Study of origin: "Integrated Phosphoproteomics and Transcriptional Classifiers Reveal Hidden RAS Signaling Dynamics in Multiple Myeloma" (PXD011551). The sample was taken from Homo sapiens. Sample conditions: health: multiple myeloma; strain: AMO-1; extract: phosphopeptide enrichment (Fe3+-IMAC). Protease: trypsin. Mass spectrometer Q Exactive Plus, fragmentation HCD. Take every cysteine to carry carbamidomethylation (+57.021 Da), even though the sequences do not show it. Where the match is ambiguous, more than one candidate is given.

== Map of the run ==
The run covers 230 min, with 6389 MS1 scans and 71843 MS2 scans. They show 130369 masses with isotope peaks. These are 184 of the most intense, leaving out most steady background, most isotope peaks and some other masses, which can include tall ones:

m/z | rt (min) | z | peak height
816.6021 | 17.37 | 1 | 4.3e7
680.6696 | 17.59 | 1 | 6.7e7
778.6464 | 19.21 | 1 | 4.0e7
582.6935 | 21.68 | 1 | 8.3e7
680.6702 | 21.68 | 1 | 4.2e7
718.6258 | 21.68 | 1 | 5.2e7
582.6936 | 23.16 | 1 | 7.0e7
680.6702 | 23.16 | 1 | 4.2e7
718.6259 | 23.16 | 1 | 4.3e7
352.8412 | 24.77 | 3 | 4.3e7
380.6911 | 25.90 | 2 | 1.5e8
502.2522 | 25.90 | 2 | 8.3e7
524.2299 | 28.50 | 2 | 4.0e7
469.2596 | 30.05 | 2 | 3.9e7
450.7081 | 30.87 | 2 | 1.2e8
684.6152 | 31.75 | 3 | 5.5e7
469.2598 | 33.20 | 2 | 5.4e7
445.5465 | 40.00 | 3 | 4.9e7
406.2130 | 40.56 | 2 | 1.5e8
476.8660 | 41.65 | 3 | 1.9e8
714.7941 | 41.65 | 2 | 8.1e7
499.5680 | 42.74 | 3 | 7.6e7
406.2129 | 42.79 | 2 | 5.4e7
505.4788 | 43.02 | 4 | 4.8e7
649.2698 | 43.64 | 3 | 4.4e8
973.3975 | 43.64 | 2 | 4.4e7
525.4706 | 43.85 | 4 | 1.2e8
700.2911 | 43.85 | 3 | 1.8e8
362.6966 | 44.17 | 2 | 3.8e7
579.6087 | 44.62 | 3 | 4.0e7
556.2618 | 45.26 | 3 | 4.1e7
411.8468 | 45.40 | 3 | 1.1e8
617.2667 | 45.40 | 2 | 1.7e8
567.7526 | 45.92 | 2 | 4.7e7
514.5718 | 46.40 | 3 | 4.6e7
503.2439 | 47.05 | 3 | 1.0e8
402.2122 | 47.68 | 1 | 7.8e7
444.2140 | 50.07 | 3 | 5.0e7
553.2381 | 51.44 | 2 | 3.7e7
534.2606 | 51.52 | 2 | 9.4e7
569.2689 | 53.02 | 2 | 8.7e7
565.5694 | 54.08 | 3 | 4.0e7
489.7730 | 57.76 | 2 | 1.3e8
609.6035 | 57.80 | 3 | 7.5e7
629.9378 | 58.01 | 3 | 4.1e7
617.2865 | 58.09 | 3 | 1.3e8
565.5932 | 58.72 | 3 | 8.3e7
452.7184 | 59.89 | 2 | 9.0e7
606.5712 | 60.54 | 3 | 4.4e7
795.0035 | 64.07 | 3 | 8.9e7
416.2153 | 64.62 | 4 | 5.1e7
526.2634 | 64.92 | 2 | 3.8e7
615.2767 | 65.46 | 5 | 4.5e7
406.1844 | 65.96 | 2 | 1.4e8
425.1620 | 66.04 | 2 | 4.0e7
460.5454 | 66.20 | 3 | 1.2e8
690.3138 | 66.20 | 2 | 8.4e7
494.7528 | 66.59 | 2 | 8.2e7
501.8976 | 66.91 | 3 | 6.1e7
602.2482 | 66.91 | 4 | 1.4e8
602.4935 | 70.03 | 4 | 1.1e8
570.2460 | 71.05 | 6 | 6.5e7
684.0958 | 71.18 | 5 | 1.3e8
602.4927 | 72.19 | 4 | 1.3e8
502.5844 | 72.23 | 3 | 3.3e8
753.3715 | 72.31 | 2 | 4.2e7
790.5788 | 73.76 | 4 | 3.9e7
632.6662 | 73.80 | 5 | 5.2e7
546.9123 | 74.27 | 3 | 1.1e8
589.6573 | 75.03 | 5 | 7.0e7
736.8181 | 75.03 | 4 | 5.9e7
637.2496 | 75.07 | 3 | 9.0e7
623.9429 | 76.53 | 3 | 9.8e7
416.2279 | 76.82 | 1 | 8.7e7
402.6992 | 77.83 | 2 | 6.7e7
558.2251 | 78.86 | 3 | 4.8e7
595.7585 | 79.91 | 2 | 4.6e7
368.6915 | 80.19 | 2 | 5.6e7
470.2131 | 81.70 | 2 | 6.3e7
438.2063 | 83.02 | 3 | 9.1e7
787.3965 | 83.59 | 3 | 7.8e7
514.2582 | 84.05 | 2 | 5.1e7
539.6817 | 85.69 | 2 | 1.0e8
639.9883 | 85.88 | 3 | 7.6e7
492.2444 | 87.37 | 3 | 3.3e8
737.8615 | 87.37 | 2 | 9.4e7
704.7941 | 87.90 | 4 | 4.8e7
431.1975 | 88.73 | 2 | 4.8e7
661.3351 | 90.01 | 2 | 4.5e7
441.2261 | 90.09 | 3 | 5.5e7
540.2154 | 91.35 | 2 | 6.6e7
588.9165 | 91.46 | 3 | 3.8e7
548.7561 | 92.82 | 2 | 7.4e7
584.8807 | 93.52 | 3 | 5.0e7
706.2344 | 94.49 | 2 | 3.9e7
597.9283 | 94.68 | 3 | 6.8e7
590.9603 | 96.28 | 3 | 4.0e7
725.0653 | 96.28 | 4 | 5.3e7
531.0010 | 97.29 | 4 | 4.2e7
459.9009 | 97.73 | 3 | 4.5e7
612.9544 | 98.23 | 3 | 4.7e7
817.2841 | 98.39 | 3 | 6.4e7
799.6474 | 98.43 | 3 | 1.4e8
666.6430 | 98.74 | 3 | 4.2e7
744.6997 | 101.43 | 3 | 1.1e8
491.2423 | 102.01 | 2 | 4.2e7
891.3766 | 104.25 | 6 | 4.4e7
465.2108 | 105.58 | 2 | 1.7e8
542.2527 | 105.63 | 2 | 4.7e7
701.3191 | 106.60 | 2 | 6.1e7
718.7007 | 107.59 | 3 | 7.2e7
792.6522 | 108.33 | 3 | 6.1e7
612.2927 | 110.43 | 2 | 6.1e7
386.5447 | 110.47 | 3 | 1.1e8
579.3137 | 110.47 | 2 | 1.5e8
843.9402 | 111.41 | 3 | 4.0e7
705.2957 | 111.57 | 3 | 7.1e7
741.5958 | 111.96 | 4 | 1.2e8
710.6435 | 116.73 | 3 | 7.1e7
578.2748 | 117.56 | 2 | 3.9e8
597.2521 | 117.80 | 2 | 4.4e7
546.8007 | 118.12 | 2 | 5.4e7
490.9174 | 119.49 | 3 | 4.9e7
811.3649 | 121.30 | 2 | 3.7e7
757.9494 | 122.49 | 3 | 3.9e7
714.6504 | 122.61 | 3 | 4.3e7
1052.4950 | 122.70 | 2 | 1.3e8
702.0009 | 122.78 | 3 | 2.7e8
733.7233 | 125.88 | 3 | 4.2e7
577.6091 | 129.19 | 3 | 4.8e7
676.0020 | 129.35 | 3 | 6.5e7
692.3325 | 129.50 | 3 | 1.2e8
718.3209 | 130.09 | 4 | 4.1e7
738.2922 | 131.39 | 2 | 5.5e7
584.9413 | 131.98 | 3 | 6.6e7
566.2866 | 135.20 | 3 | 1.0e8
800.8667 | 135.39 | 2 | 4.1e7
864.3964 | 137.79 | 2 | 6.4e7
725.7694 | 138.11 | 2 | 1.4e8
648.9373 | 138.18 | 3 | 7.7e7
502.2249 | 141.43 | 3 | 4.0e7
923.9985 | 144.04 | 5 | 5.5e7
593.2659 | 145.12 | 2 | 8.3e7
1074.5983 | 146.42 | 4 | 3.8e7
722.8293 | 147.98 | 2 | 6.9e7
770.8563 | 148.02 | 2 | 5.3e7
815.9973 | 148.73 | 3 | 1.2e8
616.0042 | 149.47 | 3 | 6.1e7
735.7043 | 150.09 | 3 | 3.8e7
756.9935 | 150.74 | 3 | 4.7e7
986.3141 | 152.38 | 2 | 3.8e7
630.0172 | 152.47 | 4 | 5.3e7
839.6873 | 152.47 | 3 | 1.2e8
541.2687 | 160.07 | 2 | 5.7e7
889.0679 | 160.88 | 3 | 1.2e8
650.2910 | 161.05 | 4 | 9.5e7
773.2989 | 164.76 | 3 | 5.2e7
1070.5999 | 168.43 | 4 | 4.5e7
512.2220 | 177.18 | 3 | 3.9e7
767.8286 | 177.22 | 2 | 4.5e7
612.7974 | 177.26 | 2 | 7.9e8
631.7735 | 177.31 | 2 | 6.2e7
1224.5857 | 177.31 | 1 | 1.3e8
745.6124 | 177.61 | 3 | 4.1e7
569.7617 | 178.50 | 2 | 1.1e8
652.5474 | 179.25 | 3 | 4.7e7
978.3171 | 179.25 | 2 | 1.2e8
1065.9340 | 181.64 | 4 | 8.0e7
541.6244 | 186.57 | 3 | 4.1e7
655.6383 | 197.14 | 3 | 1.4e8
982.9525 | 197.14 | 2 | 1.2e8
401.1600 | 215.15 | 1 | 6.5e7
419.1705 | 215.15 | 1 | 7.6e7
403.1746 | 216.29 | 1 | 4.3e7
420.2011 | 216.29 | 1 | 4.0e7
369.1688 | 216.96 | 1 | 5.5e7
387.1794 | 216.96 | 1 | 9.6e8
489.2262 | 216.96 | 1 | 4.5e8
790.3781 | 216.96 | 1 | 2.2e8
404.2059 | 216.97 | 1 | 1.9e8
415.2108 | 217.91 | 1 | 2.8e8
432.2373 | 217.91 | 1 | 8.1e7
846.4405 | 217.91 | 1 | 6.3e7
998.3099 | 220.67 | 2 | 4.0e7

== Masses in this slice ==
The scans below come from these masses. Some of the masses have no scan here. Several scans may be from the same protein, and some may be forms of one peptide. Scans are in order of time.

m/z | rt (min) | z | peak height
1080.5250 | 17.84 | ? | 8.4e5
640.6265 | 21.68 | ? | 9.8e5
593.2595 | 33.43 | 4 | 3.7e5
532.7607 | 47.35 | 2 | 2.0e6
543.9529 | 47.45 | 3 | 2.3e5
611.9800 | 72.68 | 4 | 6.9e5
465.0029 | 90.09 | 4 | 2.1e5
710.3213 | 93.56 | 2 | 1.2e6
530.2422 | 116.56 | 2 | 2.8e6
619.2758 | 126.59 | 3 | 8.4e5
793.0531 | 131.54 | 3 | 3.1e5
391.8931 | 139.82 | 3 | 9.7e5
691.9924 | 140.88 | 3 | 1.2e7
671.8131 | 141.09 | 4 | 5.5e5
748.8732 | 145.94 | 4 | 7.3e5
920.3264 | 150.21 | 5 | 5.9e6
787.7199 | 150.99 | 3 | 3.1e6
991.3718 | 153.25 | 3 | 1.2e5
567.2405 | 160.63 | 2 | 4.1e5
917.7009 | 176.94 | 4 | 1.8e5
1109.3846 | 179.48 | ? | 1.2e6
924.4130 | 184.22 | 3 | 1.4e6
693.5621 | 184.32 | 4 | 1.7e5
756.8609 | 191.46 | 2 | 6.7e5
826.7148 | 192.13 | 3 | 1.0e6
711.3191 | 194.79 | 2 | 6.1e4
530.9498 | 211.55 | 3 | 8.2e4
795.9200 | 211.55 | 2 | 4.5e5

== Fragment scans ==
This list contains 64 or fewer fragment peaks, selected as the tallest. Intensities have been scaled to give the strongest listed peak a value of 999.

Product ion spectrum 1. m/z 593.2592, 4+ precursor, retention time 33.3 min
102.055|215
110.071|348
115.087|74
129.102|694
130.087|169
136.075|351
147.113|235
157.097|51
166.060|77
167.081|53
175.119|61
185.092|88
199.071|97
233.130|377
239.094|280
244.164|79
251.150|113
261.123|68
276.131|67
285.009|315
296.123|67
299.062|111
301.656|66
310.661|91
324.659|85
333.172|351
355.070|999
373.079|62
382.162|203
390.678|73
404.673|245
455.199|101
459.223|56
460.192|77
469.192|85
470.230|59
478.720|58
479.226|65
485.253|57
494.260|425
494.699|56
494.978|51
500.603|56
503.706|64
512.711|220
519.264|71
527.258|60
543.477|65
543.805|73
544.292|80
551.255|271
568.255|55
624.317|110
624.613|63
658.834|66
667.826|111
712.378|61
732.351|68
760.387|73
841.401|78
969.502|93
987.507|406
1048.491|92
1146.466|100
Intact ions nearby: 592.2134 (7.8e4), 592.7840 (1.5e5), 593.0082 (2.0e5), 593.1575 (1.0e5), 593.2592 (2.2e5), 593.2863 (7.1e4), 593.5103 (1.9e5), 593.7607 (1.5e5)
Ions assigned: no assignments
Interpretation: unidentified

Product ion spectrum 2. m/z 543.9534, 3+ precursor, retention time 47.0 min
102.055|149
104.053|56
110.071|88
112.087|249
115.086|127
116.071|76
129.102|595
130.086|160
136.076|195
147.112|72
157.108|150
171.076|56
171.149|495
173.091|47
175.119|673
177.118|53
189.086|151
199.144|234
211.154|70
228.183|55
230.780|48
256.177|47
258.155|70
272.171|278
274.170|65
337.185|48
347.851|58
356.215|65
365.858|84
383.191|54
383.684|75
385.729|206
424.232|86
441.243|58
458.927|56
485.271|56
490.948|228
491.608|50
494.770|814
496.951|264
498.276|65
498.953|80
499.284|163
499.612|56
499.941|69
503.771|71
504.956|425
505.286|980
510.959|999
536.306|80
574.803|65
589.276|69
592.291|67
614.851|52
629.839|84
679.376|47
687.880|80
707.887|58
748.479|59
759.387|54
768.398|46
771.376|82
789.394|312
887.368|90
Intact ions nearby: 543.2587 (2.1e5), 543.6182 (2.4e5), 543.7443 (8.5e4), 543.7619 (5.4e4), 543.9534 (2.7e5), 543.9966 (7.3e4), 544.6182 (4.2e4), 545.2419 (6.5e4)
Ions assigned: no assignments
Interpretation: unknown

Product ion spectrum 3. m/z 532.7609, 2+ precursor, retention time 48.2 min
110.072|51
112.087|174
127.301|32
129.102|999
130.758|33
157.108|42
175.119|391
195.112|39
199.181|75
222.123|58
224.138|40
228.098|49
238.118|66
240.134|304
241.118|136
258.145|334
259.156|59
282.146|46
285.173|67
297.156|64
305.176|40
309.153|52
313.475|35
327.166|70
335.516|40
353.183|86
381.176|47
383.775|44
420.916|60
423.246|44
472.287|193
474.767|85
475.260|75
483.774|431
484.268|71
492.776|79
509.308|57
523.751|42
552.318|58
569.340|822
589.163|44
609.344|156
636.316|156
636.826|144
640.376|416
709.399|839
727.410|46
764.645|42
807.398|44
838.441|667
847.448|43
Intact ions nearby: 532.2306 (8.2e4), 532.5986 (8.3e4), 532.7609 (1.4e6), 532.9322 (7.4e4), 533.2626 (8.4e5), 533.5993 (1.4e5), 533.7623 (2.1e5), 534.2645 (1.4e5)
Ions assigned: 175.119 -> y(1) +R, 472.287 -> y(4) +PSL, 569.340 -> y(5) +P, 285.173 -> y(5)^2, 640.376 -> y(6) +A, 258.145 -> b(2) +KE, 157.108 -> y(1)-H2O, 552.318 -> y(5)-NH3, 709.399 -> y(7)-H3PO4, 838.441 -> y(8)-H3PO4, 240.134 -> b(2)-H2O, 241.118 -> b(2)-NH3, 327.166 -> b(3)-H3PO4, 483.774 -> precursor-H3PO4^2, 523.751 -> precursor-H2O^2, 195.112 -> int(PP), 282.146 -> int(PPS), 353.183 -> int(APPS), 112.087 -> imm R-NH3
Interpretation: KES[+79.9663]APPSLR
Reliability: 99%

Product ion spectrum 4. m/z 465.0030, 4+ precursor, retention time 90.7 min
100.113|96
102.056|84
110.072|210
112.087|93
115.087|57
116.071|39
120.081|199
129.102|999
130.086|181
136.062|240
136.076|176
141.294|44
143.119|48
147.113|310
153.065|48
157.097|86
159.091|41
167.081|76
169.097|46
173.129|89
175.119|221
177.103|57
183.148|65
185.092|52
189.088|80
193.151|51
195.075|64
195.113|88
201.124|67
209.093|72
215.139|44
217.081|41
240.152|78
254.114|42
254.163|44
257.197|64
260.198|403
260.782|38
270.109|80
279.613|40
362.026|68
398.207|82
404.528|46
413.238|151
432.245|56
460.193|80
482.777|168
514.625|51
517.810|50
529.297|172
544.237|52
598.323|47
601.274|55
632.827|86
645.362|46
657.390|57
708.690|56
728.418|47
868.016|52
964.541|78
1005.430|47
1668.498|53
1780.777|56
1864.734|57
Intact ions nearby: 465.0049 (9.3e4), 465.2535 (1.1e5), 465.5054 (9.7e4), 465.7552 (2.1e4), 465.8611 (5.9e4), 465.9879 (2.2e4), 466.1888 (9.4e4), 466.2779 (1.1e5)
Ions assigned: 147.113 -> y(1) +K, 260.198 -> y(2) +I, 432.245 -> y(4) +GD, 529.297 -> y(5) +P, 657.390 -> y(6) +K, 257.197 -> b(2) +KK, 129.102 -> b(2)^2, 130.086 -> y(1)-NH3, 270.109 -> int(PGD), 102.056 -> imm E
Interpretation: KKGVEPS[+79.9663]PSPIKPGDIK
Reliability: 45%
Alternatives: KKGVEPSPS[+79.9663]PIKPGDIK, 45%
The fragments leave the site open.

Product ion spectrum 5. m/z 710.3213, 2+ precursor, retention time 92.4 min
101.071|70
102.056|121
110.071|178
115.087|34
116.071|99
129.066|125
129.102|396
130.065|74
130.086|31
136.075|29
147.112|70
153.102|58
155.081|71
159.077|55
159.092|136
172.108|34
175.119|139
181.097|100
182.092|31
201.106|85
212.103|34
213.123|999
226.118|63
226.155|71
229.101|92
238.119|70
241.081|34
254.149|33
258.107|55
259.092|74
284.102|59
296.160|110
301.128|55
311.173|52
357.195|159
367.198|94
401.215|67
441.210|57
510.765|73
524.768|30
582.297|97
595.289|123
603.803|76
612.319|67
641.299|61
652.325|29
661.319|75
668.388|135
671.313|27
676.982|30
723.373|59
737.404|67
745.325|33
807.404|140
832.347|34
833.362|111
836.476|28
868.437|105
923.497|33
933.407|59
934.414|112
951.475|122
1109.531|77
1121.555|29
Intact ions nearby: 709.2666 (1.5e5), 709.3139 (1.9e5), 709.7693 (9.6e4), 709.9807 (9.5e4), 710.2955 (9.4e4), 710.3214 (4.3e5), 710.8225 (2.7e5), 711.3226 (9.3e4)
Ions assigned: 116.071 -> y(1) +P, 213.123 -> y(2) +P, 159.077 -> b(2) +GT, 612.319 -> b(6), 296.160 -> y(3)-H3PO4, 367.198 -> y(4)-H3PO4, 807.404 -> y(8)-H3PO4, 582.297 -> y(11)-H3PO4^2, 238.119 -> b(3)-H2O, 595.289 -> b(6)-NH3, 1109.531 -> b(11)-H3PO4, 603.803 -> b(12)-H3PO4^2, 357.195 -> int(PMK), 441.210 -> int(PNTQ), 101.071 -> imm Q
Interpretation: GTPMKPNTQAT[+79.9663]PP
Reliability: 95%

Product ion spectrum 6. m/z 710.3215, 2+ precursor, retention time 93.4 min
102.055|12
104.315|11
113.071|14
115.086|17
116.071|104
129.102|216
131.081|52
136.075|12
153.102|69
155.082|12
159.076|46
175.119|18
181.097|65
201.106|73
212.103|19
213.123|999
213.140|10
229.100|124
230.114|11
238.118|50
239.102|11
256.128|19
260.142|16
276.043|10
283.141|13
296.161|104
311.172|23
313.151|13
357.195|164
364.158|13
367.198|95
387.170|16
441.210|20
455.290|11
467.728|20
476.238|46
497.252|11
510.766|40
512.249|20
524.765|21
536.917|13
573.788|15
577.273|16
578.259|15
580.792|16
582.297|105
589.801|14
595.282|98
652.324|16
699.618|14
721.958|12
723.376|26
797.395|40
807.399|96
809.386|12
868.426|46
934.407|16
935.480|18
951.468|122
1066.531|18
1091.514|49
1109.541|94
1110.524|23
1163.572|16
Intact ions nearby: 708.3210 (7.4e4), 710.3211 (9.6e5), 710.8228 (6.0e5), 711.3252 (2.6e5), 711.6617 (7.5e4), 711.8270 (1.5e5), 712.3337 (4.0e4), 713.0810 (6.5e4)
The same precursor as scan 5. The peaks in common include that scan's b(2), y(1) and y(2).
Ions assigned: 116.071 -> y(1) +P, 213.123 -> y(2) +P, 159.076 -> b(2) +GT, 256.128 -> b(3) +P, 387.170 -> b(4) +M, 296.161 -> y(3)-H3PO4, 367.198 -> y(4)-H3PO4, 807.399 -> y(8)-H3PO4, 1066.531 -> y(10)-H3PO4, 582.297 -> y(11)-H3PO4^2, 238.118 -> b(3)-H2O, 497.252 -> b(5)-H2O, 1109.541 -> b(11)-H3PO4, 131.081 -> a(2), 201.106 -> int(PM-CO), 212.103 -> int(PN), 229.100 -> int(PM), 230.114 -> int(TQ), 260.142 -> int(MK), 313.151 -> int(PNT), 357.195 -> int(PMK), 441.210 -> int(PNTQ), 512.249 -> int(PNTQA)
Interpretation: GTPMKPNTQAT[+79.9663]PP
Reliability: 95%

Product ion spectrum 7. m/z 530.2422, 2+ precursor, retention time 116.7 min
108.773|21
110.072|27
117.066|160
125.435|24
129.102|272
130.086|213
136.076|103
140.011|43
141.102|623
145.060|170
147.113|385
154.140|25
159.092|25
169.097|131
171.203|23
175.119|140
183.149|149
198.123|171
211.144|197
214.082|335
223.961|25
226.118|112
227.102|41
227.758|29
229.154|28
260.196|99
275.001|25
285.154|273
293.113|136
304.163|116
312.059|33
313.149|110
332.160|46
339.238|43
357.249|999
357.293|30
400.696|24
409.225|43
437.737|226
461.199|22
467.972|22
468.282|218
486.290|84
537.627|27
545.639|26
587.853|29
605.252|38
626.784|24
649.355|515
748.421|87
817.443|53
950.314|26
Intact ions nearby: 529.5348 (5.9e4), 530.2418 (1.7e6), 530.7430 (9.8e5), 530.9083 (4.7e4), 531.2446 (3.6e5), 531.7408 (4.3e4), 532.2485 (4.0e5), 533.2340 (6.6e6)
Ions assigned: 147.113 -> y(1) +K, 260.196 -> y(2) +L, 357.249 -> y(3) +P, 486.290 -> y(4) +E, 649.355 -> y(5) +Y, 748.421 -> y(6) +V, 145.060 -> b(2) +SG, 312.059 -> b(3) +S[+79.9663], 129.102 -> y(1)-H2O, 130.086 -> y(1)-NH3, 339.238 -> y(3)-H2O, 468.282 -> y(4)-H2O, 817.443 -> y(7)-H3PO4, 409.225 -> y(7)-H3PO4^2, 437.737 -> y(8)-H3PO4^2, 214.082 -> b(3)-H3PO4, 313.149 -> b(4)-H3PO4, 605.252 -> b(6)-H3PO4, 117.066 -> a(2), 183.149 -> int(PL-CO), 211.144 -> int(PL), 227.102 -> int(EP), 293.113 -> int(YE), 136.076 -> imm Y
Interpretation: SGS[+79.9663]VYEPLK
Reliability: 99%

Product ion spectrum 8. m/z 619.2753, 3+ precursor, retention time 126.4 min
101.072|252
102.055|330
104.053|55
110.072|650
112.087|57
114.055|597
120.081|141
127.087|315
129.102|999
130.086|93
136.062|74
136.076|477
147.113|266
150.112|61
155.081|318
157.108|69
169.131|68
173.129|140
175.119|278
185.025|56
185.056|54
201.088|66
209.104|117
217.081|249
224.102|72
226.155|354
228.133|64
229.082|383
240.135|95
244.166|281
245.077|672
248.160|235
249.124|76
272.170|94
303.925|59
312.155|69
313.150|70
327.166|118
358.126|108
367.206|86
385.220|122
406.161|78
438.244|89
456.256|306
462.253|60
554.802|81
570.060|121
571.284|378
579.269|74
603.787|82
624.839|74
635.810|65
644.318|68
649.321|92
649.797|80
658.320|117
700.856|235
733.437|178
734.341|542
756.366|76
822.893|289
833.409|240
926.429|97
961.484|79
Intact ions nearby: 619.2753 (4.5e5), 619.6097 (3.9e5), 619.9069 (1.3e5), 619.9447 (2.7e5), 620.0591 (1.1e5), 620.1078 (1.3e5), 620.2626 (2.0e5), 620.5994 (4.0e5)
Ions assigned: 147.113 -> y(1) +K, 248.160 -> y(2) +T, 385.220 -> y(3) +H, 456.256 -> y(4) +A, 571.284 -> y(5) +D, 734.341 -> y(6) +Y, 833.409 -> y(7) +V, 114.055 -> b(1) +[+42.0106]-A, 229.082 -> b(2) +D, 358.126 -> b(3) +E, 129.102 -> y(1)-H2O, 130.086 -> y(1)-NH3, 367.206 -> y(3)-H2O, 438.244 -> y(4)-H2O, 644.318 -> y(11)-H3PO4^2, 700.856 -> y(12)-H3PO4^2, 822.893 -> y(14)-H3PO4^2, 201.088 -> a(2), 209.104 -> int(AH), 217.081 -> int(DE-CO), 228.133 -> int(QV), 245.077 -> int(DE), 101.072 -> imm Q, 102.055 -> imm E, 110.072 -> imm H, 136.076 -> imm Y
Interpretation: [+42.0106]-ADELS[+79.9663]EKQVYDAHTK
Reliability: 99%

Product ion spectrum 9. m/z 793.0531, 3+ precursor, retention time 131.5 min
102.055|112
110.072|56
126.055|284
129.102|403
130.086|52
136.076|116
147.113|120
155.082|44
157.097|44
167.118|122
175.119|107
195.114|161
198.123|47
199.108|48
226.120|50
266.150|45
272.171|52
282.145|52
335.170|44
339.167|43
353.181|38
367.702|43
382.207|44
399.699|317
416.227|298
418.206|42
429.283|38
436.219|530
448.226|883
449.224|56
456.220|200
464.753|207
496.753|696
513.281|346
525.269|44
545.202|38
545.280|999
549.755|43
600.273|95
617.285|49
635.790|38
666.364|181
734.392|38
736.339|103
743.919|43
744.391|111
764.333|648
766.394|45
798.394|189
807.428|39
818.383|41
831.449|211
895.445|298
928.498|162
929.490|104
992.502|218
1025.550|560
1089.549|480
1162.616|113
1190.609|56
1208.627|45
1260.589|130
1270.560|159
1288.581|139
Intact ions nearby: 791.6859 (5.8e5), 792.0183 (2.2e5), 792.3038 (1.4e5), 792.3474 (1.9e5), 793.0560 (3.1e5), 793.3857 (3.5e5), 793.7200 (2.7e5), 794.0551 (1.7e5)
Ions assigned: 175.119 -> y(1) +R, 272.171 -> y(2) +P, 798.394 -> y(7), 399.699 -> y(7)^2, 895.445 -> y(8) +P, 448.226 -> y(8)^2, 992.502 -> y(9) +P, 496.753 -> y(9)^2, 1089.549 -> y(10) +P, 545.280 -> y(10)^2, 764.333 -> b(6), 734.392 -> y(7)-CH4SO, 367.702 -> y(7)-CH4SO^2, 831.449 -> y(8)-CH4SO, 416.227 -> y(8)-CH4SO^2, 928.498 -> y(9)-CH4SO, 464.753 -> y(9)-CH4SO^2, 1025.550 -> y(10)-CH4SO, 513.281 -> y(10)-CH4SO^2, 456.220 -> b(4)-H3PO4, 382.207 -> b(7)-H3PO4^2, 549.755 -> b(10)-H2O^2, 600.273 -> b(11)-H2O^2, 1190.609 -> b(12)-H3PO4, 635.790 -> b(12)-H2O^2, 736.339 -> a(6), 155.082 -> int(PG), 167.118 -> int(PP-CO), 195.114 -> int(PP), 198.123 -> int(QP-CO), 226.120 -> int(QP), 266.150 -> int(APP), 282.145 -> int(PPS), 353.181 -> int(PPSA), 525.269 -> int(PPSATA), 102.055 -> imm E
Interpretation: T[+79.9663]RSEPLPPSATAPPPPGPM[+15.9949]QPR
Reliability: 55%
Alternatives: TRS[+79.9663]EPLPPSATAPPPPGPM[+15.9949]QPR, 35%
The fragments leave the site open.

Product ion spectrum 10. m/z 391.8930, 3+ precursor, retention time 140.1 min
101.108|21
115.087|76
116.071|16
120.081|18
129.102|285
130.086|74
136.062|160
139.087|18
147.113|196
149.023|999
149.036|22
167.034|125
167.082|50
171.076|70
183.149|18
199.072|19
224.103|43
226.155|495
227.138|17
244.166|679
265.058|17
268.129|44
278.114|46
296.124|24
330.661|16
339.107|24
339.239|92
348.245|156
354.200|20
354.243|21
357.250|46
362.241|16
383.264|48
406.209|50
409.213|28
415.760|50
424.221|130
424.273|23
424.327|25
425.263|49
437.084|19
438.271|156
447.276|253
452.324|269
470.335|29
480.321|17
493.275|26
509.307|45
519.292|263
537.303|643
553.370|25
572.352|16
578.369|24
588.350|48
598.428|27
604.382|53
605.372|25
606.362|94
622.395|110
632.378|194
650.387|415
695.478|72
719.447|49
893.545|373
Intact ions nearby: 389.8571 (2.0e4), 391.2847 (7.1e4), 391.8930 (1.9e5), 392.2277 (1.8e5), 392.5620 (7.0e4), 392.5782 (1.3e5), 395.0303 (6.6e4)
Ions assigned: 147.113 -> y(1) +K, 244.166 -> y(2) +P, 357.250 -> y(3) +I, 470.335 -> y(4) +L, 598.428 -> y(5) +K, 695.478 -> y(6) +P, 348.245 -> y(6)^2, 354.200 -> y(9)^3 +PS[+79.9663]T, 409.213 -> b(7)^2, 129.102 -> y(1)-H2O, 130.086 -> y(1)-NH3, 226.155 -> y(2)-H2O, 227.138 -> y(2)-NH3, 339.239 -> y(3)-H2O, 452.324 -> y(4)-H2O, 606.362 -> b(6)-H3PO4, 719.447 -> b(7)-H3PO4, 183.149 -> a(2), 101.108 -> imm K
Interpretation: IPS[+79.9663]TPKLIPK
Reliability: 75%
Alternatives: IPST[+79.9663]PKLIPK, 20%
The fragments leave the site open.

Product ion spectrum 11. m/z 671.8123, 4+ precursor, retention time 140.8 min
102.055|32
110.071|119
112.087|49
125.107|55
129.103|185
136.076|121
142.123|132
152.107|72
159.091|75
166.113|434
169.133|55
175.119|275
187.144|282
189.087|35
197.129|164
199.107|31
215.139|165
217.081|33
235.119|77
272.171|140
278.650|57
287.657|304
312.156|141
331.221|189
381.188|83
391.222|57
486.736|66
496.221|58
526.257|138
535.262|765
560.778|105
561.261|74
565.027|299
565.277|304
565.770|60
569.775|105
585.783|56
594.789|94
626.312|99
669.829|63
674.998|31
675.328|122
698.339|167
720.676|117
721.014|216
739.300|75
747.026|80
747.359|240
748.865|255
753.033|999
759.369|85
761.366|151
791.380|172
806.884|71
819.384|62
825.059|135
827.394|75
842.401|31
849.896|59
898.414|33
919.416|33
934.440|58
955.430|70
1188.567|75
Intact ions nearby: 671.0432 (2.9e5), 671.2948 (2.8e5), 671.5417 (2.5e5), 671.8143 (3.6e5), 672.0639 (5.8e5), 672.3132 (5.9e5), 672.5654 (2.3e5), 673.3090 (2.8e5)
Ions assigned: 175.119 -> y(1) +R, 331.221 -> y(2) +R, 166.113 -> y(2)^2, 287.657 -> y(4)^2 +QD, 486.736 -> y(7)^2 +PWD, 535.262 -> y(8)^2 +P, 215.139 -> b(2) +LT, 278.650 -> y(4)-H2O^2, 955.430 -> y(7)-NH3, 526.257 -> y(8)-H2O^2, 569.775 -> y(9)-H3PO4^2, 626.312 -> y(10)-H3PO4^2, 669.829 -> y(11)-H3PO4^2, 698.339 -> y(12)-H3PO4^2, 748.865 -> y(13)-H3PO4^2, 849.896 -> y(15)-H3PO4^2, 898.414 -> y(16)-H3PO4^2, 197.129 -> b(2)-H2O, 312.156 -> b(3)-H2O, 759.369 -> b(15)-H3PO4^2, 187.144 -> a(2), 189.087 -> int(TD-CO), 217.081 -> int(TD), 235.119 -> int(PH), 391.222 -> int(PHR), 496.221 -> int(PPWD), 739.300 -> int(PPWDQD), 110.071 -> imm H, 112.087 -> imm R-NH3, 159.091 -> imm W
Interpretation: LTDPHRAPSDTGSLS[+79.9663]PPWDQDRR
Reliability: 99%

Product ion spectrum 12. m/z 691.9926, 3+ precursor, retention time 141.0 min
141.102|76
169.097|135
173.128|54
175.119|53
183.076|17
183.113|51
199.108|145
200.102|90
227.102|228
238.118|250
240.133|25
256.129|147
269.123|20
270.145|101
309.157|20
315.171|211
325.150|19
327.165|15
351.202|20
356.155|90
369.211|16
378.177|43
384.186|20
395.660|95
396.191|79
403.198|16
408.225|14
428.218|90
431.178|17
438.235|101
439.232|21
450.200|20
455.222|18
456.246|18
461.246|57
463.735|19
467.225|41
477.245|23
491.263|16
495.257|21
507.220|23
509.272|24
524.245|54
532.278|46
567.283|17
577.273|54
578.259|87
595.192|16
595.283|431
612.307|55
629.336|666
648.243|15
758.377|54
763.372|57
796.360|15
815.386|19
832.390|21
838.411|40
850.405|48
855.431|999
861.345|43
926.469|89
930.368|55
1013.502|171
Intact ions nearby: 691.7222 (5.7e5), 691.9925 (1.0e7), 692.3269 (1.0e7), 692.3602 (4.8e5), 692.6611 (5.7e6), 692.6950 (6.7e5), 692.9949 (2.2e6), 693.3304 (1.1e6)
Ions assigned: 175.119 -> y(1) +R, 461.246 -> y(4) +SQA, 532.278 -> y(5) +A, 629.336 -> y(6) +P, 315.171 -> y(6)^2, 758.377 -> y(7) +E, 855.431 -> y(8) +P, 428.218 -> y(8)^2, 926.469 -> y(9) +A, 463.735 -> y(9)^2, 1013.502 -> y(10) +S, 200.102 -> b(2) +AQ, 861.345 -> b(9), 612.307 -> y(6)-NH3, 838.411 -> y(8)-NH3, 455.222 -> y(9)-NH3^2, 183.076 -> b(2)-NH3, 269.123 -> b(3)-H2O, 356.155 -> b(4)-H3PO4, 524.245 -> b(6)-H3PO4, 595.283 -> b(7)-H3PO4, 763.372 -> b(9)-H3PO4, 850.405 -> b(10)-H3PO4, 930.368 -> b(10)-H2O, 141.102 -> int(PA-CO), 169.097 -> int(PA), 199.108 -> int(PE-CO), 227.102 -> int(PE), 238.118 -> int(PAS-H2O), 240.133 -> int(PAA), 256.129 -> int(PAS), 327.165 -> int(APAS), 369.211 -> int(PASL), 384.186 -> int(PASQ), 408.225 -> int(PAAPA), 456.246 -> int(PASLS), 495.257 -> int(PAAPAS)
Interpretation: AQSS[+79.9663]PAAPASLSAPEPASQAR
Reliability: 70%
Alternatives: AQS[+79.9663]SPAAPASLSAPEPASQAR, 30%
The fragments leave the site open.

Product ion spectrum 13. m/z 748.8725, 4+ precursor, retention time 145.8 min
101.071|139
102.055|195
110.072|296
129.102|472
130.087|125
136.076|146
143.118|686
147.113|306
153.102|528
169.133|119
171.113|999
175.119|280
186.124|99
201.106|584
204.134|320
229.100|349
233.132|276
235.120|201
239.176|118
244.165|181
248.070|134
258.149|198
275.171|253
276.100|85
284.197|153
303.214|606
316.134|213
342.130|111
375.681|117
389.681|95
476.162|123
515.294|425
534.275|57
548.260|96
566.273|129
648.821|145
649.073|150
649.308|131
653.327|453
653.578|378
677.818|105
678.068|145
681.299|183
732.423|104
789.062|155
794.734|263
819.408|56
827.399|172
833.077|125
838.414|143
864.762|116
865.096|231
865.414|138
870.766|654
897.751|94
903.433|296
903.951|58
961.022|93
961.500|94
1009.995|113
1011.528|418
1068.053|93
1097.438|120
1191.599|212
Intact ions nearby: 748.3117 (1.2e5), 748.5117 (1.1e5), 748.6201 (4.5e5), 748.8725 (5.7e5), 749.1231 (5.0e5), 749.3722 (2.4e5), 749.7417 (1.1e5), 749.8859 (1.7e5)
Ions assigned: 147.113 -> y(1) +K, 204.134 -> y(2) +G, 275.171 -> y(3) +A, 732.423 -> y(8), 1009.995 -> y(20)^2, 827.399 -> y(24)^3, 903.433 -> y(26)^3 +PM, 677.818 -> y(26)^4, 171.113 -> b(2) +AV, 284.197 -> b(3) +I, 129.102 -> y(1)-H2O, 130.087 -> y(1)-NH3, 186.124 -> y(2)-H2O, 1011.528 -> y(21)-H3PO4^2, 1191.599 -> y(24)-H3PO4^2, 153.102 -> b(2)-H2O, 143.118 -> a(2), 316.134 -> int(PMS), 476.162 -> int(PMSC), 110.072 -> imm H, 678.068 -> y(26)^4 isotope
Interpretation: AVIPMSCITNGS[+79.9663]GANRKPSHTSAVSIAGK as its M+1 isotope
Reliability: 40%
Alternatives: AVIPMSCITNGSGANRKPS[+79.9663]HTSAVSIAGK as its M+1 isotope, 25%; AVIPMSCITNGSGANRKPSHT[+79.9663]SAVSIAGK as its M+1 isotope, 10%
The fragments leave the site open.

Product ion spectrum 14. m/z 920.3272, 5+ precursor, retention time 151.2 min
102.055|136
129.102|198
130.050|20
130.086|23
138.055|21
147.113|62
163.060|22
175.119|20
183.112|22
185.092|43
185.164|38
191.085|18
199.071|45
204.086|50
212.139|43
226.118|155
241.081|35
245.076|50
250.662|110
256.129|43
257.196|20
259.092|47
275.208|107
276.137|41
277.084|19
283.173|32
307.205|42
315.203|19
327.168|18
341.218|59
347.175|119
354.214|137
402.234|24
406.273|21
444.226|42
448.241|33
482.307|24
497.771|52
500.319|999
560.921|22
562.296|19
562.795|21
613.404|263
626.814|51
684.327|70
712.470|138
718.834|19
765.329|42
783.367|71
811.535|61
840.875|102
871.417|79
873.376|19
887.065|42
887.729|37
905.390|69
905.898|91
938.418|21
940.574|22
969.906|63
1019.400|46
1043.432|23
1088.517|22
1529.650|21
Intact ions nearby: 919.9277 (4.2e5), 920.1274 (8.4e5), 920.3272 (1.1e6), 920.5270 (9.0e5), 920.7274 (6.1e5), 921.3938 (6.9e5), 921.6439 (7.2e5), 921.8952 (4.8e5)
Ions assigned: no assignments
Interpretation: no reliable match

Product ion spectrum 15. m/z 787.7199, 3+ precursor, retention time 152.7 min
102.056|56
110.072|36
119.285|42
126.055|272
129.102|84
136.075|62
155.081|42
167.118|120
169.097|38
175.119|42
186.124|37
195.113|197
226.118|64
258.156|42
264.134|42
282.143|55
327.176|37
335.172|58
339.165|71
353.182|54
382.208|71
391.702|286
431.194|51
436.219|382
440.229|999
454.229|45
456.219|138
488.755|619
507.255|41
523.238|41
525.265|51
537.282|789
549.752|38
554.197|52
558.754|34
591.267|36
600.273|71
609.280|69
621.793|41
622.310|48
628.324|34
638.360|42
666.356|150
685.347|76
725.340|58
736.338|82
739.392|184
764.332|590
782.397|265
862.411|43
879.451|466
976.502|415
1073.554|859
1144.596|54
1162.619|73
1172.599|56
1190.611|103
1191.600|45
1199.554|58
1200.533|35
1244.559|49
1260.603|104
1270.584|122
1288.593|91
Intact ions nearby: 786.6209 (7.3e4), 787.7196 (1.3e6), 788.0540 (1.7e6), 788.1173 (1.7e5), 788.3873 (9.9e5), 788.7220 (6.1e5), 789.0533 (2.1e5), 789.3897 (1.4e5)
Ions assigned: 175.119 -> y(1) +R, 628.324 -> y(5), 685.347 -> y(6) +G, 782.397 -> y(7) +P, 391.702 -> y(7)^2, 879.451 -> y(8) +P, 440.229 -> y(8)^2, 976.502 -> y(9) +P, 488.755 -> y(9)^2, 1073.554 -> y(10) +P, 537.282 -> y(10)^2, 1144.596 -> y(11) +A, 258.156 -> b(2) +TR, 554.197 -> b(4) +S[+79.9663]E, 764.332 -> b(6) +PL, 431.194 -> b(7)^2 +P, 523.238 -> b(9)^2 +PS, 558.754 -> b(10)^2 +A, 609.280 -> b(11)^2 +T, 1288.593 -> b(12) +A, 327.176 -> b(3)-H3PO4, 456.219 -> b(4)-H3PO4, 666.356 -> b(6)-H3PO4, 382.208 -> b(7)-H3PO4^2, 549.752 -> b(10)-H2O^2, 1199.554 -> b(11)-H2O, 1200.533 -> b(11)-NH3, 600.273 -> b(11)-H2O^2, 1190.611 -> b(12)-H3PO4, 1270.584 -> b(12)-H2O, 736.338 -> a(6), 1260.603 -> a(12), 155.081 -> int(PG), 167.118 -> int(PP-CO), 169.097 -> int(AP), 195.113 -> int(PP), 226.118 -> int(QP), 264.134 -> int(PPS-H2O), 282.143 -> int(PPS), 353.182 -> int(PPSA), 454.229 -> int(PPSAT), 525.265 -> int(PPSATA), 102.056 -> imm E
Interpretation: TRS[+79.9663]EPLPPSATAPPPPGPMQPR
Reliability: 95%
Alternatives: T[+79.9663]RSEPLPPSATAPPPPGPMQPR, 5%
The fragments leave the site open.

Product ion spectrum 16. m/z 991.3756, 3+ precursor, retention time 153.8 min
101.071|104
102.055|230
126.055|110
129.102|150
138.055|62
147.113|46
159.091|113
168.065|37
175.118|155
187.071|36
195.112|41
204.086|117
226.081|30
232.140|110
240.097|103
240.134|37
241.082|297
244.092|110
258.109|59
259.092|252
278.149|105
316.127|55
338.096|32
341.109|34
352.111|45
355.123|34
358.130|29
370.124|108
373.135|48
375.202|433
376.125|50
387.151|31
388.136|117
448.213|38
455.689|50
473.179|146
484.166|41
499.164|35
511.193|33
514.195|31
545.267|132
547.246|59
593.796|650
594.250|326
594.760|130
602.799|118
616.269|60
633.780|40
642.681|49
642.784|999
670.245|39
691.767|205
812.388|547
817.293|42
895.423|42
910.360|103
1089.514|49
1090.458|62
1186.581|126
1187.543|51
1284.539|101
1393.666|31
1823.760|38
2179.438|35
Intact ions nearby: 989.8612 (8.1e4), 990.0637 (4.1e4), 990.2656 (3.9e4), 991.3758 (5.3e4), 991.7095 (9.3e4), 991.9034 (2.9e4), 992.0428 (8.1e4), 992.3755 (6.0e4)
Ions assigned: 175.118 -> y(1) +R, 232.140 -> y(2) +G, 547.246 -> y(5) +GEE, 910.360 -> y(8) +PVS[+79.9663], 455.689 -> y(8)^2, 691.767 -> y(12)^2, 316.127 -> b(2) +WE, 817.293 -> b(6), 616.269 -> y(6)-H3PO4, 812.388 -> y(8)-H3PO4, 1090.458 -> y(10)-H3PO4, 594.250 -> y(11)-H3PO4^2, 1284.539 -> y(12)-H3PO4, 642.784 -> y(12)-H3PO4^2, 670.245 -> b(5)-H2O, 355.123 -> int(ENE-H2O), 370.124 -> int(EEE-H2O), 373.135 -> int(ENE), 376.125 -> int(PPT[+79.9663]), 387.151 -> int(EEQ), 388.136 -> int(EEE), 473.179 -> int(PPPT[+79.9663]), 101.071 -> imm Q, 102.055 -> imm E, 159.091 -> imm W
Interpretation: WENEEEEEEEEQPPPT[+79.9663]PVS[+79.9663]GEEGR
Reliability: 90%

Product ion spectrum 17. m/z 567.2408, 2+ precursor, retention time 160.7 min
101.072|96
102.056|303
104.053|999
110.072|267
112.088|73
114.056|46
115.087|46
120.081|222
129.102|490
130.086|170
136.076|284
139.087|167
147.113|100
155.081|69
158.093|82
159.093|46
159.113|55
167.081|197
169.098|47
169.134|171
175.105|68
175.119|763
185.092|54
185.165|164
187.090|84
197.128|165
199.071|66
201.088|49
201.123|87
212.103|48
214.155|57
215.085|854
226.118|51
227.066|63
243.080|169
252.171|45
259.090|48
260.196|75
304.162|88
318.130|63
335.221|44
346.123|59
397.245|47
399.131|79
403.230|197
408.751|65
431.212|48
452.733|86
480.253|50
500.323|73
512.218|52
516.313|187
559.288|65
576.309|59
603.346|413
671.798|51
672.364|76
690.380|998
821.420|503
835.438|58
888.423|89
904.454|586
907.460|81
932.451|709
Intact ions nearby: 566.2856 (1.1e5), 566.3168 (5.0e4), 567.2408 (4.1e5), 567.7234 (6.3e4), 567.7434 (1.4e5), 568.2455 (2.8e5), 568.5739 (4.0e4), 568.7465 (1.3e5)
Ions assigned: 175.119 -> y(1) +R, 304.162 -> y(2) +E, 403.230 -> y(3) +V, 516.313 -> y(4) +L, 603.346 -> y(5) +S, 690.380 -> y(6) +S, 821.420 -> y(7) +M, 158.093 -> y(1)-NH3, 672.364 -> y(6)-H2O, 904.454 -> y(8)-H3PO4, 452.733 -> y(8)-H3PO4^2, 215.085 -> b(2)-H3PO4, 346.123 -> b(3)-H3PO4, 201.123 -> int(SL), 102.056 -> imm E, 104.053 -> imm M, 112.088 -> imm R-NH3
Interpretation: MT[+79.9663]MSSLVER
Reliability: 99%

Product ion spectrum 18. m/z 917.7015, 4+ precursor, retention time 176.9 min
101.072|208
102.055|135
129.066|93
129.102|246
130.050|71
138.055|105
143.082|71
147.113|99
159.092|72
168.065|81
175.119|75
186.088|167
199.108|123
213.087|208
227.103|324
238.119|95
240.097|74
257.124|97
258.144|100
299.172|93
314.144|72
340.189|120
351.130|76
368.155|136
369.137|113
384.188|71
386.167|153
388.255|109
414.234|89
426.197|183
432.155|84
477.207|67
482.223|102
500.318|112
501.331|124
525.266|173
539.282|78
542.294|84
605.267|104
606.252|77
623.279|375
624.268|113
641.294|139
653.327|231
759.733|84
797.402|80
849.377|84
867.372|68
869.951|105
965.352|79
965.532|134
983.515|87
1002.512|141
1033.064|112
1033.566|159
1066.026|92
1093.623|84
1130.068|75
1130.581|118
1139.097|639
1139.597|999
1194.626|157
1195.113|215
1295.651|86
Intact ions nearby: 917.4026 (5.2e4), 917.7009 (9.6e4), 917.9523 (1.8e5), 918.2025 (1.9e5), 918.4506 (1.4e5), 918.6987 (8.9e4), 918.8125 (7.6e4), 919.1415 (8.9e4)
Ions assigned: 147.113 -> y(1) +K, 388.255 -> y(3) +LQ, 501.331 -> y(4) +I, 965.532 -> y(8), 1093.623 -> y(9) +K, 869.951 -> y(14)^2, 983.515 -> y(16)^2 +NI, 1033.064 -> y(17)^2 +V, 1139.097 -> y(19)^2 +PD, 759.733 -> y(19)^3, 1295.651 -> y(22)^2 +GQQ, 965.352 -> b(9), 129.102 -> y(1)-H2O, 258.144 -> y(2)-NH3, 1130.068 -> y(19)-H2O^2, 1130.581 -> y(19)-NH3^2, 1194.626 -> y(20)-NH3^2, 386.167 -> b(4)-H3PO4, 641.294 -> b(7)-H3PO4, 867.372 -> b(9)-H3PO4, 101.072 -> a(1), 314.144 -> int(GQQ), 368.155 -> int(THE), 414.234 -> int(VNIS), 426.197 -> int(PDVN), 482.223 -> int(PSAPE), 539.282 -> int(PDVNI), 102.055 -> imm E, 159.092 -> imm W, 1033.566 -> y(17)^2 isotope, 1139.597 -> y(19)^2 isotope
Interpretation: QSST[+79.9663]PSAPELGQQPDVNISEWKDKPTHEILQK
Reliability: 40%
Alternatives: QS[+79.9663]STPSAPELGQQPDVNISEWKDKPTHEILQK, 25%; QSS[+79.9663]TPSAPELGQQPDVNISEWKDKPTHEILQK, 15%; QSSTPS[+79.9663]APELGQQPDVNISEWKDKPTHEILQK, 5%
The fragments leave the site open.

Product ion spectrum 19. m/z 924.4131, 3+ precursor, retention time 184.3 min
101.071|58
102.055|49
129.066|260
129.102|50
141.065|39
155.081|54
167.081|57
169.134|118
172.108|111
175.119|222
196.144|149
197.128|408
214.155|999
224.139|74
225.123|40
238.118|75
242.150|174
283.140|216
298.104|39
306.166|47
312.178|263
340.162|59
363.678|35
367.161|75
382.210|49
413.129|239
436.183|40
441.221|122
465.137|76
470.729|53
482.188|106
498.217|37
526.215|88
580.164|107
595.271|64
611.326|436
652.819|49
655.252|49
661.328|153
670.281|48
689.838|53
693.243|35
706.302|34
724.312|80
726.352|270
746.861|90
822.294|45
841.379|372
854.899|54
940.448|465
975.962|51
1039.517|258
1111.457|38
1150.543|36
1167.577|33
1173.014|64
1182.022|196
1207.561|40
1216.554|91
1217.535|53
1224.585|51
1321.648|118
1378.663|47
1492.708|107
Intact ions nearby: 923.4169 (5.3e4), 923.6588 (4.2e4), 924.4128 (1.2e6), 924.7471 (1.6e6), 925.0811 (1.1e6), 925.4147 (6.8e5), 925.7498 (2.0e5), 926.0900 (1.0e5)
Ions assigned: 175.119 -> y(1) +R, 312.178 -> y(2) +H, 441.221 -> y(3) +E, 611.326 -> y(5) +GL, 306.166 -> y(5)^2, 726.352 -> y(6) +D, 363.678 -> y(6)^2, 841.379 -> y(7) +D, 940.448 -> y(8) +V, 470.729 -> y(8)^2, 1039.517 -> y(9) +V, 1167.577 -> y(10) +Q, 1224.585 -> y(11) +G, 1321.648 -> y(12) +P, 661.328 -> y(12)^2, 1378.663 -> y(13) +G, 689.838 -> y(13)^2, 1492.708 -> y(15) +GG, 746.861 -> y(15)^2, 854.899 -> y(17)^2 +TD, 975.962 -> y(19)^2 +LE, 242.150 -> b(2) +QI, 1150.543 -> y(10)-NH3, 1207.561 -> y(11)-NH3, 652.819 -> y(12)-NH3^2, 1216.554 -> y(24)-H3PO4^2, 224.139 -> b(2)-H2O, 225.123 -> b(2)-NH3, 101.071 -> a(1), 214.155 -> a(2), 155.081 -> int(GP), 283.140 -> int(PGQ), 340.162 -> int(GPGQ), 382.210 -> int(PGQV), 465.137 -> int(PS[+79.9663]AE), 580.164 -> int(PS[+79.9663]AED), 102.055 -> imm E
Interpretation: QIPS[+79.9663]AEDLETDGGGPGQVVDDGLEHR
Reliability: 98%

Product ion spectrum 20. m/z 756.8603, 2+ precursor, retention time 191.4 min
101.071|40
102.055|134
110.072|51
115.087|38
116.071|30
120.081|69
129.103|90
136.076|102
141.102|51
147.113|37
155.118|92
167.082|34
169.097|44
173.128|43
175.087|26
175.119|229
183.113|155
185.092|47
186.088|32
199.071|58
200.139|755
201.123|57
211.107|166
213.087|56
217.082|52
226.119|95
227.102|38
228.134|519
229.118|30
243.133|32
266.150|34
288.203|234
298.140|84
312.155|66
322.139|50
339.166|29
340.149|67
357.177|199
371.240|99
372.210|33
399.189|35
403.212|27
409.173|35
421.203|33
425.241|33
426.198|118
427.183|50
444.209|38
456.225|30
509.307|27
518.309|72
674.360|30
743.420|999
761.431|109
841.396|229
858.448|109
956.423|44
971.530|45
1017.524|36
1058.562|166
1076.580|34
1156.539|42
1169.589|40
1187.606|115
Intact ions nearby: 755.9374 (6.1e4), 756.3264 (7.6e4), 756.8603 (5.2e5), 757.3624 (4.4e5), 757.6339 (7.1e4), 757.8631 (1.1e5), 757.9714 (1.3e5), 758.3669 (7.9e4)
Ions assigned: 175.119 -> y(1) +R, 288.203 -> y(2) +I, 841.396 -> y(6), 421.203 -> y(6)^2, 956.423 -> y(7) +D, 1156.539 -> y(9) +SI, 228.134 -> b(2) +NL, 357.177 -> b(3) +E, 444.209 -> b(4) +S, 371.240 -> y(3)-H3PO4, 518.309 -> y(4)-H3PO4, 743.420 -> y(6)-H3PO4, 372.210 -> y(6)-H3PO4^2, 858.448 -> y(7)-H3PO4, 971.530 -> y(8)-H3PO4, 1058.562 -> y(9)-H3PO4, 1187.606 -> y(10)-H3PO4, 211.107 -> b(2)-NH3, 339.166 -> b(3)-H2O, 340.149 -> b(3)-NH3, 426.198 -> b(4)-H2O, 427.183 -> b(4)-NH3, 200.139 -> a(2), 173.128 -> int(SI-CO), 183.113 -> int(SI-H2O), 185.092 -> int(DP-CO), 199.071 -> int(ES-H2O), 201.123 -> int(SI), 213.087 -> int(DP), 217.082 -> int(ES), 226.119 -> int(PQ), 229.118 -> int(ID), 243.133 -> int(LE), 101.071 -> imm Q, 102.055 -> imm E, 120.081 -> imm F
Interpretation: NLESIDPQFT[+79.9663]IR
Reliability: 99%

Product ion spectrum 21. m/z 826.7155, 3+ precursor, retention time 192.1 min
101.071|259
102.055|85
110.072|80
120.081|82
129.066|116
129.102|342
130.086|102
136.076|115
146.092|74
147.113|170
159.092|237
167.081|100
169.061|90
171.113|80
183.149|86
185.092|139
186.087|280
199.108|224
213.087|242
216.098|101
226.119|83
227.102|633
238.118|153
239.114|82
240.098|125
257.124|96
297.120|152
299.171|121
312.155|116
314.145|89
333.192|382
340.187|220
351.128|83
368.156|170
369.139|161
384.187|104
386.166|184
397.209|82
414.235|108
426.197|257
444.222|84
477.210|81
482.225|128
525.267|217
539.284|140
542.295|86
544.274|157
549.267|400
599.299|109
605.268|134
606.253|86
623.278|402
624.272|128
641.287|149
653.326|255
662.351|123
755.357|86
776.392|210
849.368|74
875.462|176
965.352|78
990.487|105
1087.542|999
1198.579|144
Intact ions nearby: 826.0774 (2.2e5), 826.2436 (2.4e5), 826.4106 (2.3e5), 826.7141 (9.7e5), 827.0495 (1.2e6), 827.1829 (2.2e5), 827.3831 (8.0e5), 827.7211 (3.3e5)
Ions assigned: 147.113 -> y(1) +K, 333.192 -> y(2) +W, 549.267 -> y(4) +SE, 662.351 -> y(5) +I, 776.392 -> y(6) +N, 875.462 -> y(7) +V, 990.487 -> y(8) +D, 1087.542 -> y(9) +P, 544.274 -> y(9)^2, 216.098 -> b(2) +QS, 965.352 -> b(9), 129.102 -> y(1)-H2O, 130.086 -> y(1)-NH3, 444.222 -> y(3)-H2O, 1198.579 -> y(10)-NH3, 599.299 -> y(10)-H2O^2, 386.166 -> b(4)-H3PO4, 641.287 -> b(7)-H3PO4, 101.071 -> a(1), 299.171 -> int(LGQ), 312.155 -> int(PDV), 314.145 -> int(GQQ), 340.187 -> int(PEL), 397.209 -> int(PELG), 414.235 -> int(VNIS), 426.197 -> int(PDVN), 482.225 -> int(PSAPE), 525.267 -> int(PELGQ), 539.284 -> int(PDVNI), 653.326 -> int(PELGQQ), 102.055 -> imm E, 159.092 -> imm W
Interpretation: QSST[+79.9663]PSAPELGQQPDVNISEWK
Reliability: 50%
Alternatives: QSS[+79.9663]TPSAPELGQQPDVNISEWK, 30%; QSSTPS[+79.9663]APELGQQPDVNISEWK, 15%
The fragments leave the site open.

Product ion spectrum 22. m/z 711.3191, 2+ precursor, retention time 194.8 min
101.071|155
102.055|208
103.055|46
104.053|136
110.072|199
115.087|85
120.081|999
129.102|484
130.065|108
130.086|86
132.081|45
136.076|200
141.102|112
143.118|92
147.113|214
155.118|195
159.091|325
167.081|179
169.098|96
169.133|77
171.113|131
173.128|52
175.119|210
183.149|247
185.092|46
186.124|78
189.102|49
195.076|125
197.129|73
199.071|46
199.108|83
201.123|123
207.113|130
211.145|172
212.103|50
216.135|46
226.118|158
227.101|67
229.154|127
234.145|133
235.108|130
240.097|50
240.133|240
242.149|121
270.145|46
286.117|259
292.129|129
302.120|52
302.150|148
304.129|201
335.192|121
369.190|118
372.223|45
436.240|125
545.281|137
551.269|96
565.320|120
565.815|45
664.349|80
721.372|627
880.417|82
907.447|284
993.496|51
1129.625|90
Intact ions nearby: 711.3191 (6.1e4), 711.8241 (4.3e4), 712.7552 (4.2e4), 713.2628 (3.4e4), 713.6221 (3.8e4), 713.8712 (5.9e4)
Ions assigned: 147.113 -> y(1) +K, 234.145 -> y(2) +S, 335.192 -> y(3) +T, 436.240 -> y(4) +T, 551.269 -> y(5) +D, 664.349 -> y(6) +L, 721.372 -> y(7) +G, 907.447 -> y(8) +W, 235.108 -> b(2) +FS, 129.102 -> y(1)-H2O, 130.086 -> y(1)-NH3, 216.135 -> y(2)-H2O, 545.281 -> y(10)-H3PO4^2, 304.129 -> b(3)-H3PO4, 207.113 -> a(2), 120.081 -> imm F, 159.091 -> imm W
Interpretation: FSS[+79.9663]LWGLDTTSK
Reliability: 98%

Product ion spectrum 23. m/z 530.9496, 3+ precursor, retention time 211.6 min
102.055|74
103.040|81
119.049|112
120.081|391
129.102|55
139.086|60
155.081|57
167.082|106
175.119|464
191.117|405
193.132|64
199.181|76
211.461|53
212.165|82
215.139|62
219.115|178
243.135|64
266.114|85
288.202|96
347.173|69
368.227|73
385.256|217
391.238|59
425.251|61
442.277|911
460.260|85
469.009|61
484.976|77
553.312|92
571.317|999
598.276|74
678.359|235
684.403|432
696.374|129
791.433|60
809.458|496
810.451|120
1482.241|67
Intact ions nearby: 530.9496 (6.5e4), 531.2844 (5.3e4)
Ions assigned: 175.119 -> y(1) +R, 288.202 -> y(2) +L, 385.256 -> y(3) +P, 193.132 -> y(3)^2, 442.277 -> y(4) +G, 571.317 -> y(5) +E, 684.403 -> y(6) +L, 219.115 -> b(2) +AF, 368.227 -> y(3)-NH3, 425.251 -> y(4)-NH3, 553.312 -> y(5)-H2O, 696.374 -> b(7)-H3PO4, 809.458 -> b(8)-H3PO4, 191.117 -> a(2), 155.081 -> int(GP), 215.139 -> int(TL), 243.135 -> int(LE), 102.055 -> imm E, 120.081 -> imm F
Interpretation: AFLS[+79.9663]PPTLLEGPLR
Reliability: 95%

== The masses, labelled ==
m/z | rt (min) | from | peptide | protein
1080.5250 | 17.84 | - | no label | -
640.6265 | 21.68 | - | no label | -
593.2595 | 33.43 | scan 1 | no label | -
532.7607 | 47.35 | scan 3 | KES[+79.9663]APPSLR | HDAC7
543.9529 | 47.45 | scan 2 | no label | -
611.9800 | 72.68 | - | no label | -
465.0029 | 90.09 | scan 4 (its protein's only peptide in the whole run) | KKGVEPS[+79.9663]PSPIKPGDIK (site uncertain) | UFD1 (rests on one peptide)
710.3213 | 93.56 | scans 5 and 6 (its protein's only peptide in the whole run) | GTPMKPNTQAT[+79.9663]PP | ICAM1 (rests on one peptide)
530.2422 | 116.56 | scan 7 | SGS[+79.9663]VYEPLK | PHKB (or a close relative)
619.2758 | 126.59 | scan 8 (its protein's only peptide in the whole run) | [+42.0106]-ADELS[+79.9663]EKQVYDAHTK | CAV1 (rests on one peptide)
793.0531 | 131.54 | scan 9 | T[+79.9663]RSEPLPPSATAPPPPGPM[+15.9949]QPR (site uncertain) | HDAC7
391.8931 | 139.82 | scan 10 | IPS[+79.9663]TPKLIPK (site uncertain) | EML4
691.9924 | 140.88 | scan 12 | AQSS[+79.9663]PAAPASLSAPEPASQAR (site uncertain) | HDAC7
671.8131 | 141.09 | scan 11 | LTDPHRAPSDTGSLS[+79.9663]PPWDQDRR | MIA2
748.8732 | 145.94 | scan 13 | AVIPMSCITNGS[+79.9663]GANRKPSHTSAVSIAGK as its M+1 isotope (only a guess) | EML4, if the peptide is right
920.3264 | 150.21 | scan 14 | no label | -
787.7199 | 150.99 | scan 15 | TRS[+79.9663]EPLPPSATAPPPPGPMQPR (site uncertain) | HDAC7
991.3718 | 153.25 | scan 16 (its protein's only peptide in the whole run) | WENEEEEEEEEQPPPT[+79.9663]PVS[+79.9663]GEEGR | HVCN1 (rests on one peptide)
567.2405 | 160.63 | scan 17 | MT[+79.9663]MSSLVER | SBF1
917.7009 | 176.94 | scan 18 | QSST[+79.9663]PSAPELGQQPDVNISEWKDKPTHEILQK (site uncertain) | PHKB (or a close relative)
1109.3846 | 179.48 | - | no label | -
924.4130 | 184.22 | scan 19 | QIPS[+79.9663]AEDLETDGGGPGQVVDDGLEHR | HDAC7
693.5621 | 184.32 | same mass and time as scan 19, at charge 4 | QIPS[+79.9663]AEDLETDGGGPGQVVDDGLEHR | HDAC7
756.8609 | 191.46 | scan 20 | NLESIDPQFT[+79.9663]IR | LRCH1
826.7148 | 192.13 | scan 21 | QSST[+79.9663]PSAPELGQQPDVNISEWK (site uncertain) | PHKB (or a close relative)
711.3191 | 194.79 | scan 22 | FSS[+79.9663]LWGLDTTSK | TIAM1
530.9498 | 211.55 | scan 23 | AFLS[+79.9663]PPTLLEGPLR | MIA2
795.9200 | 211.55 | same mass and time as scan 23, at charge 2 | AFLS[+79.9663]PPTLLEGPLR | MIA2

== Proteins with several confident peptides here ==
- Scans 3, 9, 12, 15 and 19: 4 peptides of Histone deacetylase 7 (HDAC7, Q8WUI4). These scans cover residues 179-187, 356-377, 402-427 and 484-504 of its 952 residues.
- Scans 7, 18 and 21: 3 peptides of Isoform 2 of Phosphorylase b kinase regulatory subunit beta (PHKB, Q93100-2). These scans cover residues 18-26 and 692-723 of its 1086 residues. Each could also come from a close relative.
- Scans 11 and 23: 2 peptides of Melanoma inhibitory activity protein 2 (MIA2, Q96PC5). These scans cover residues 1141-1154 and 1190-1212 of its 1412 residues.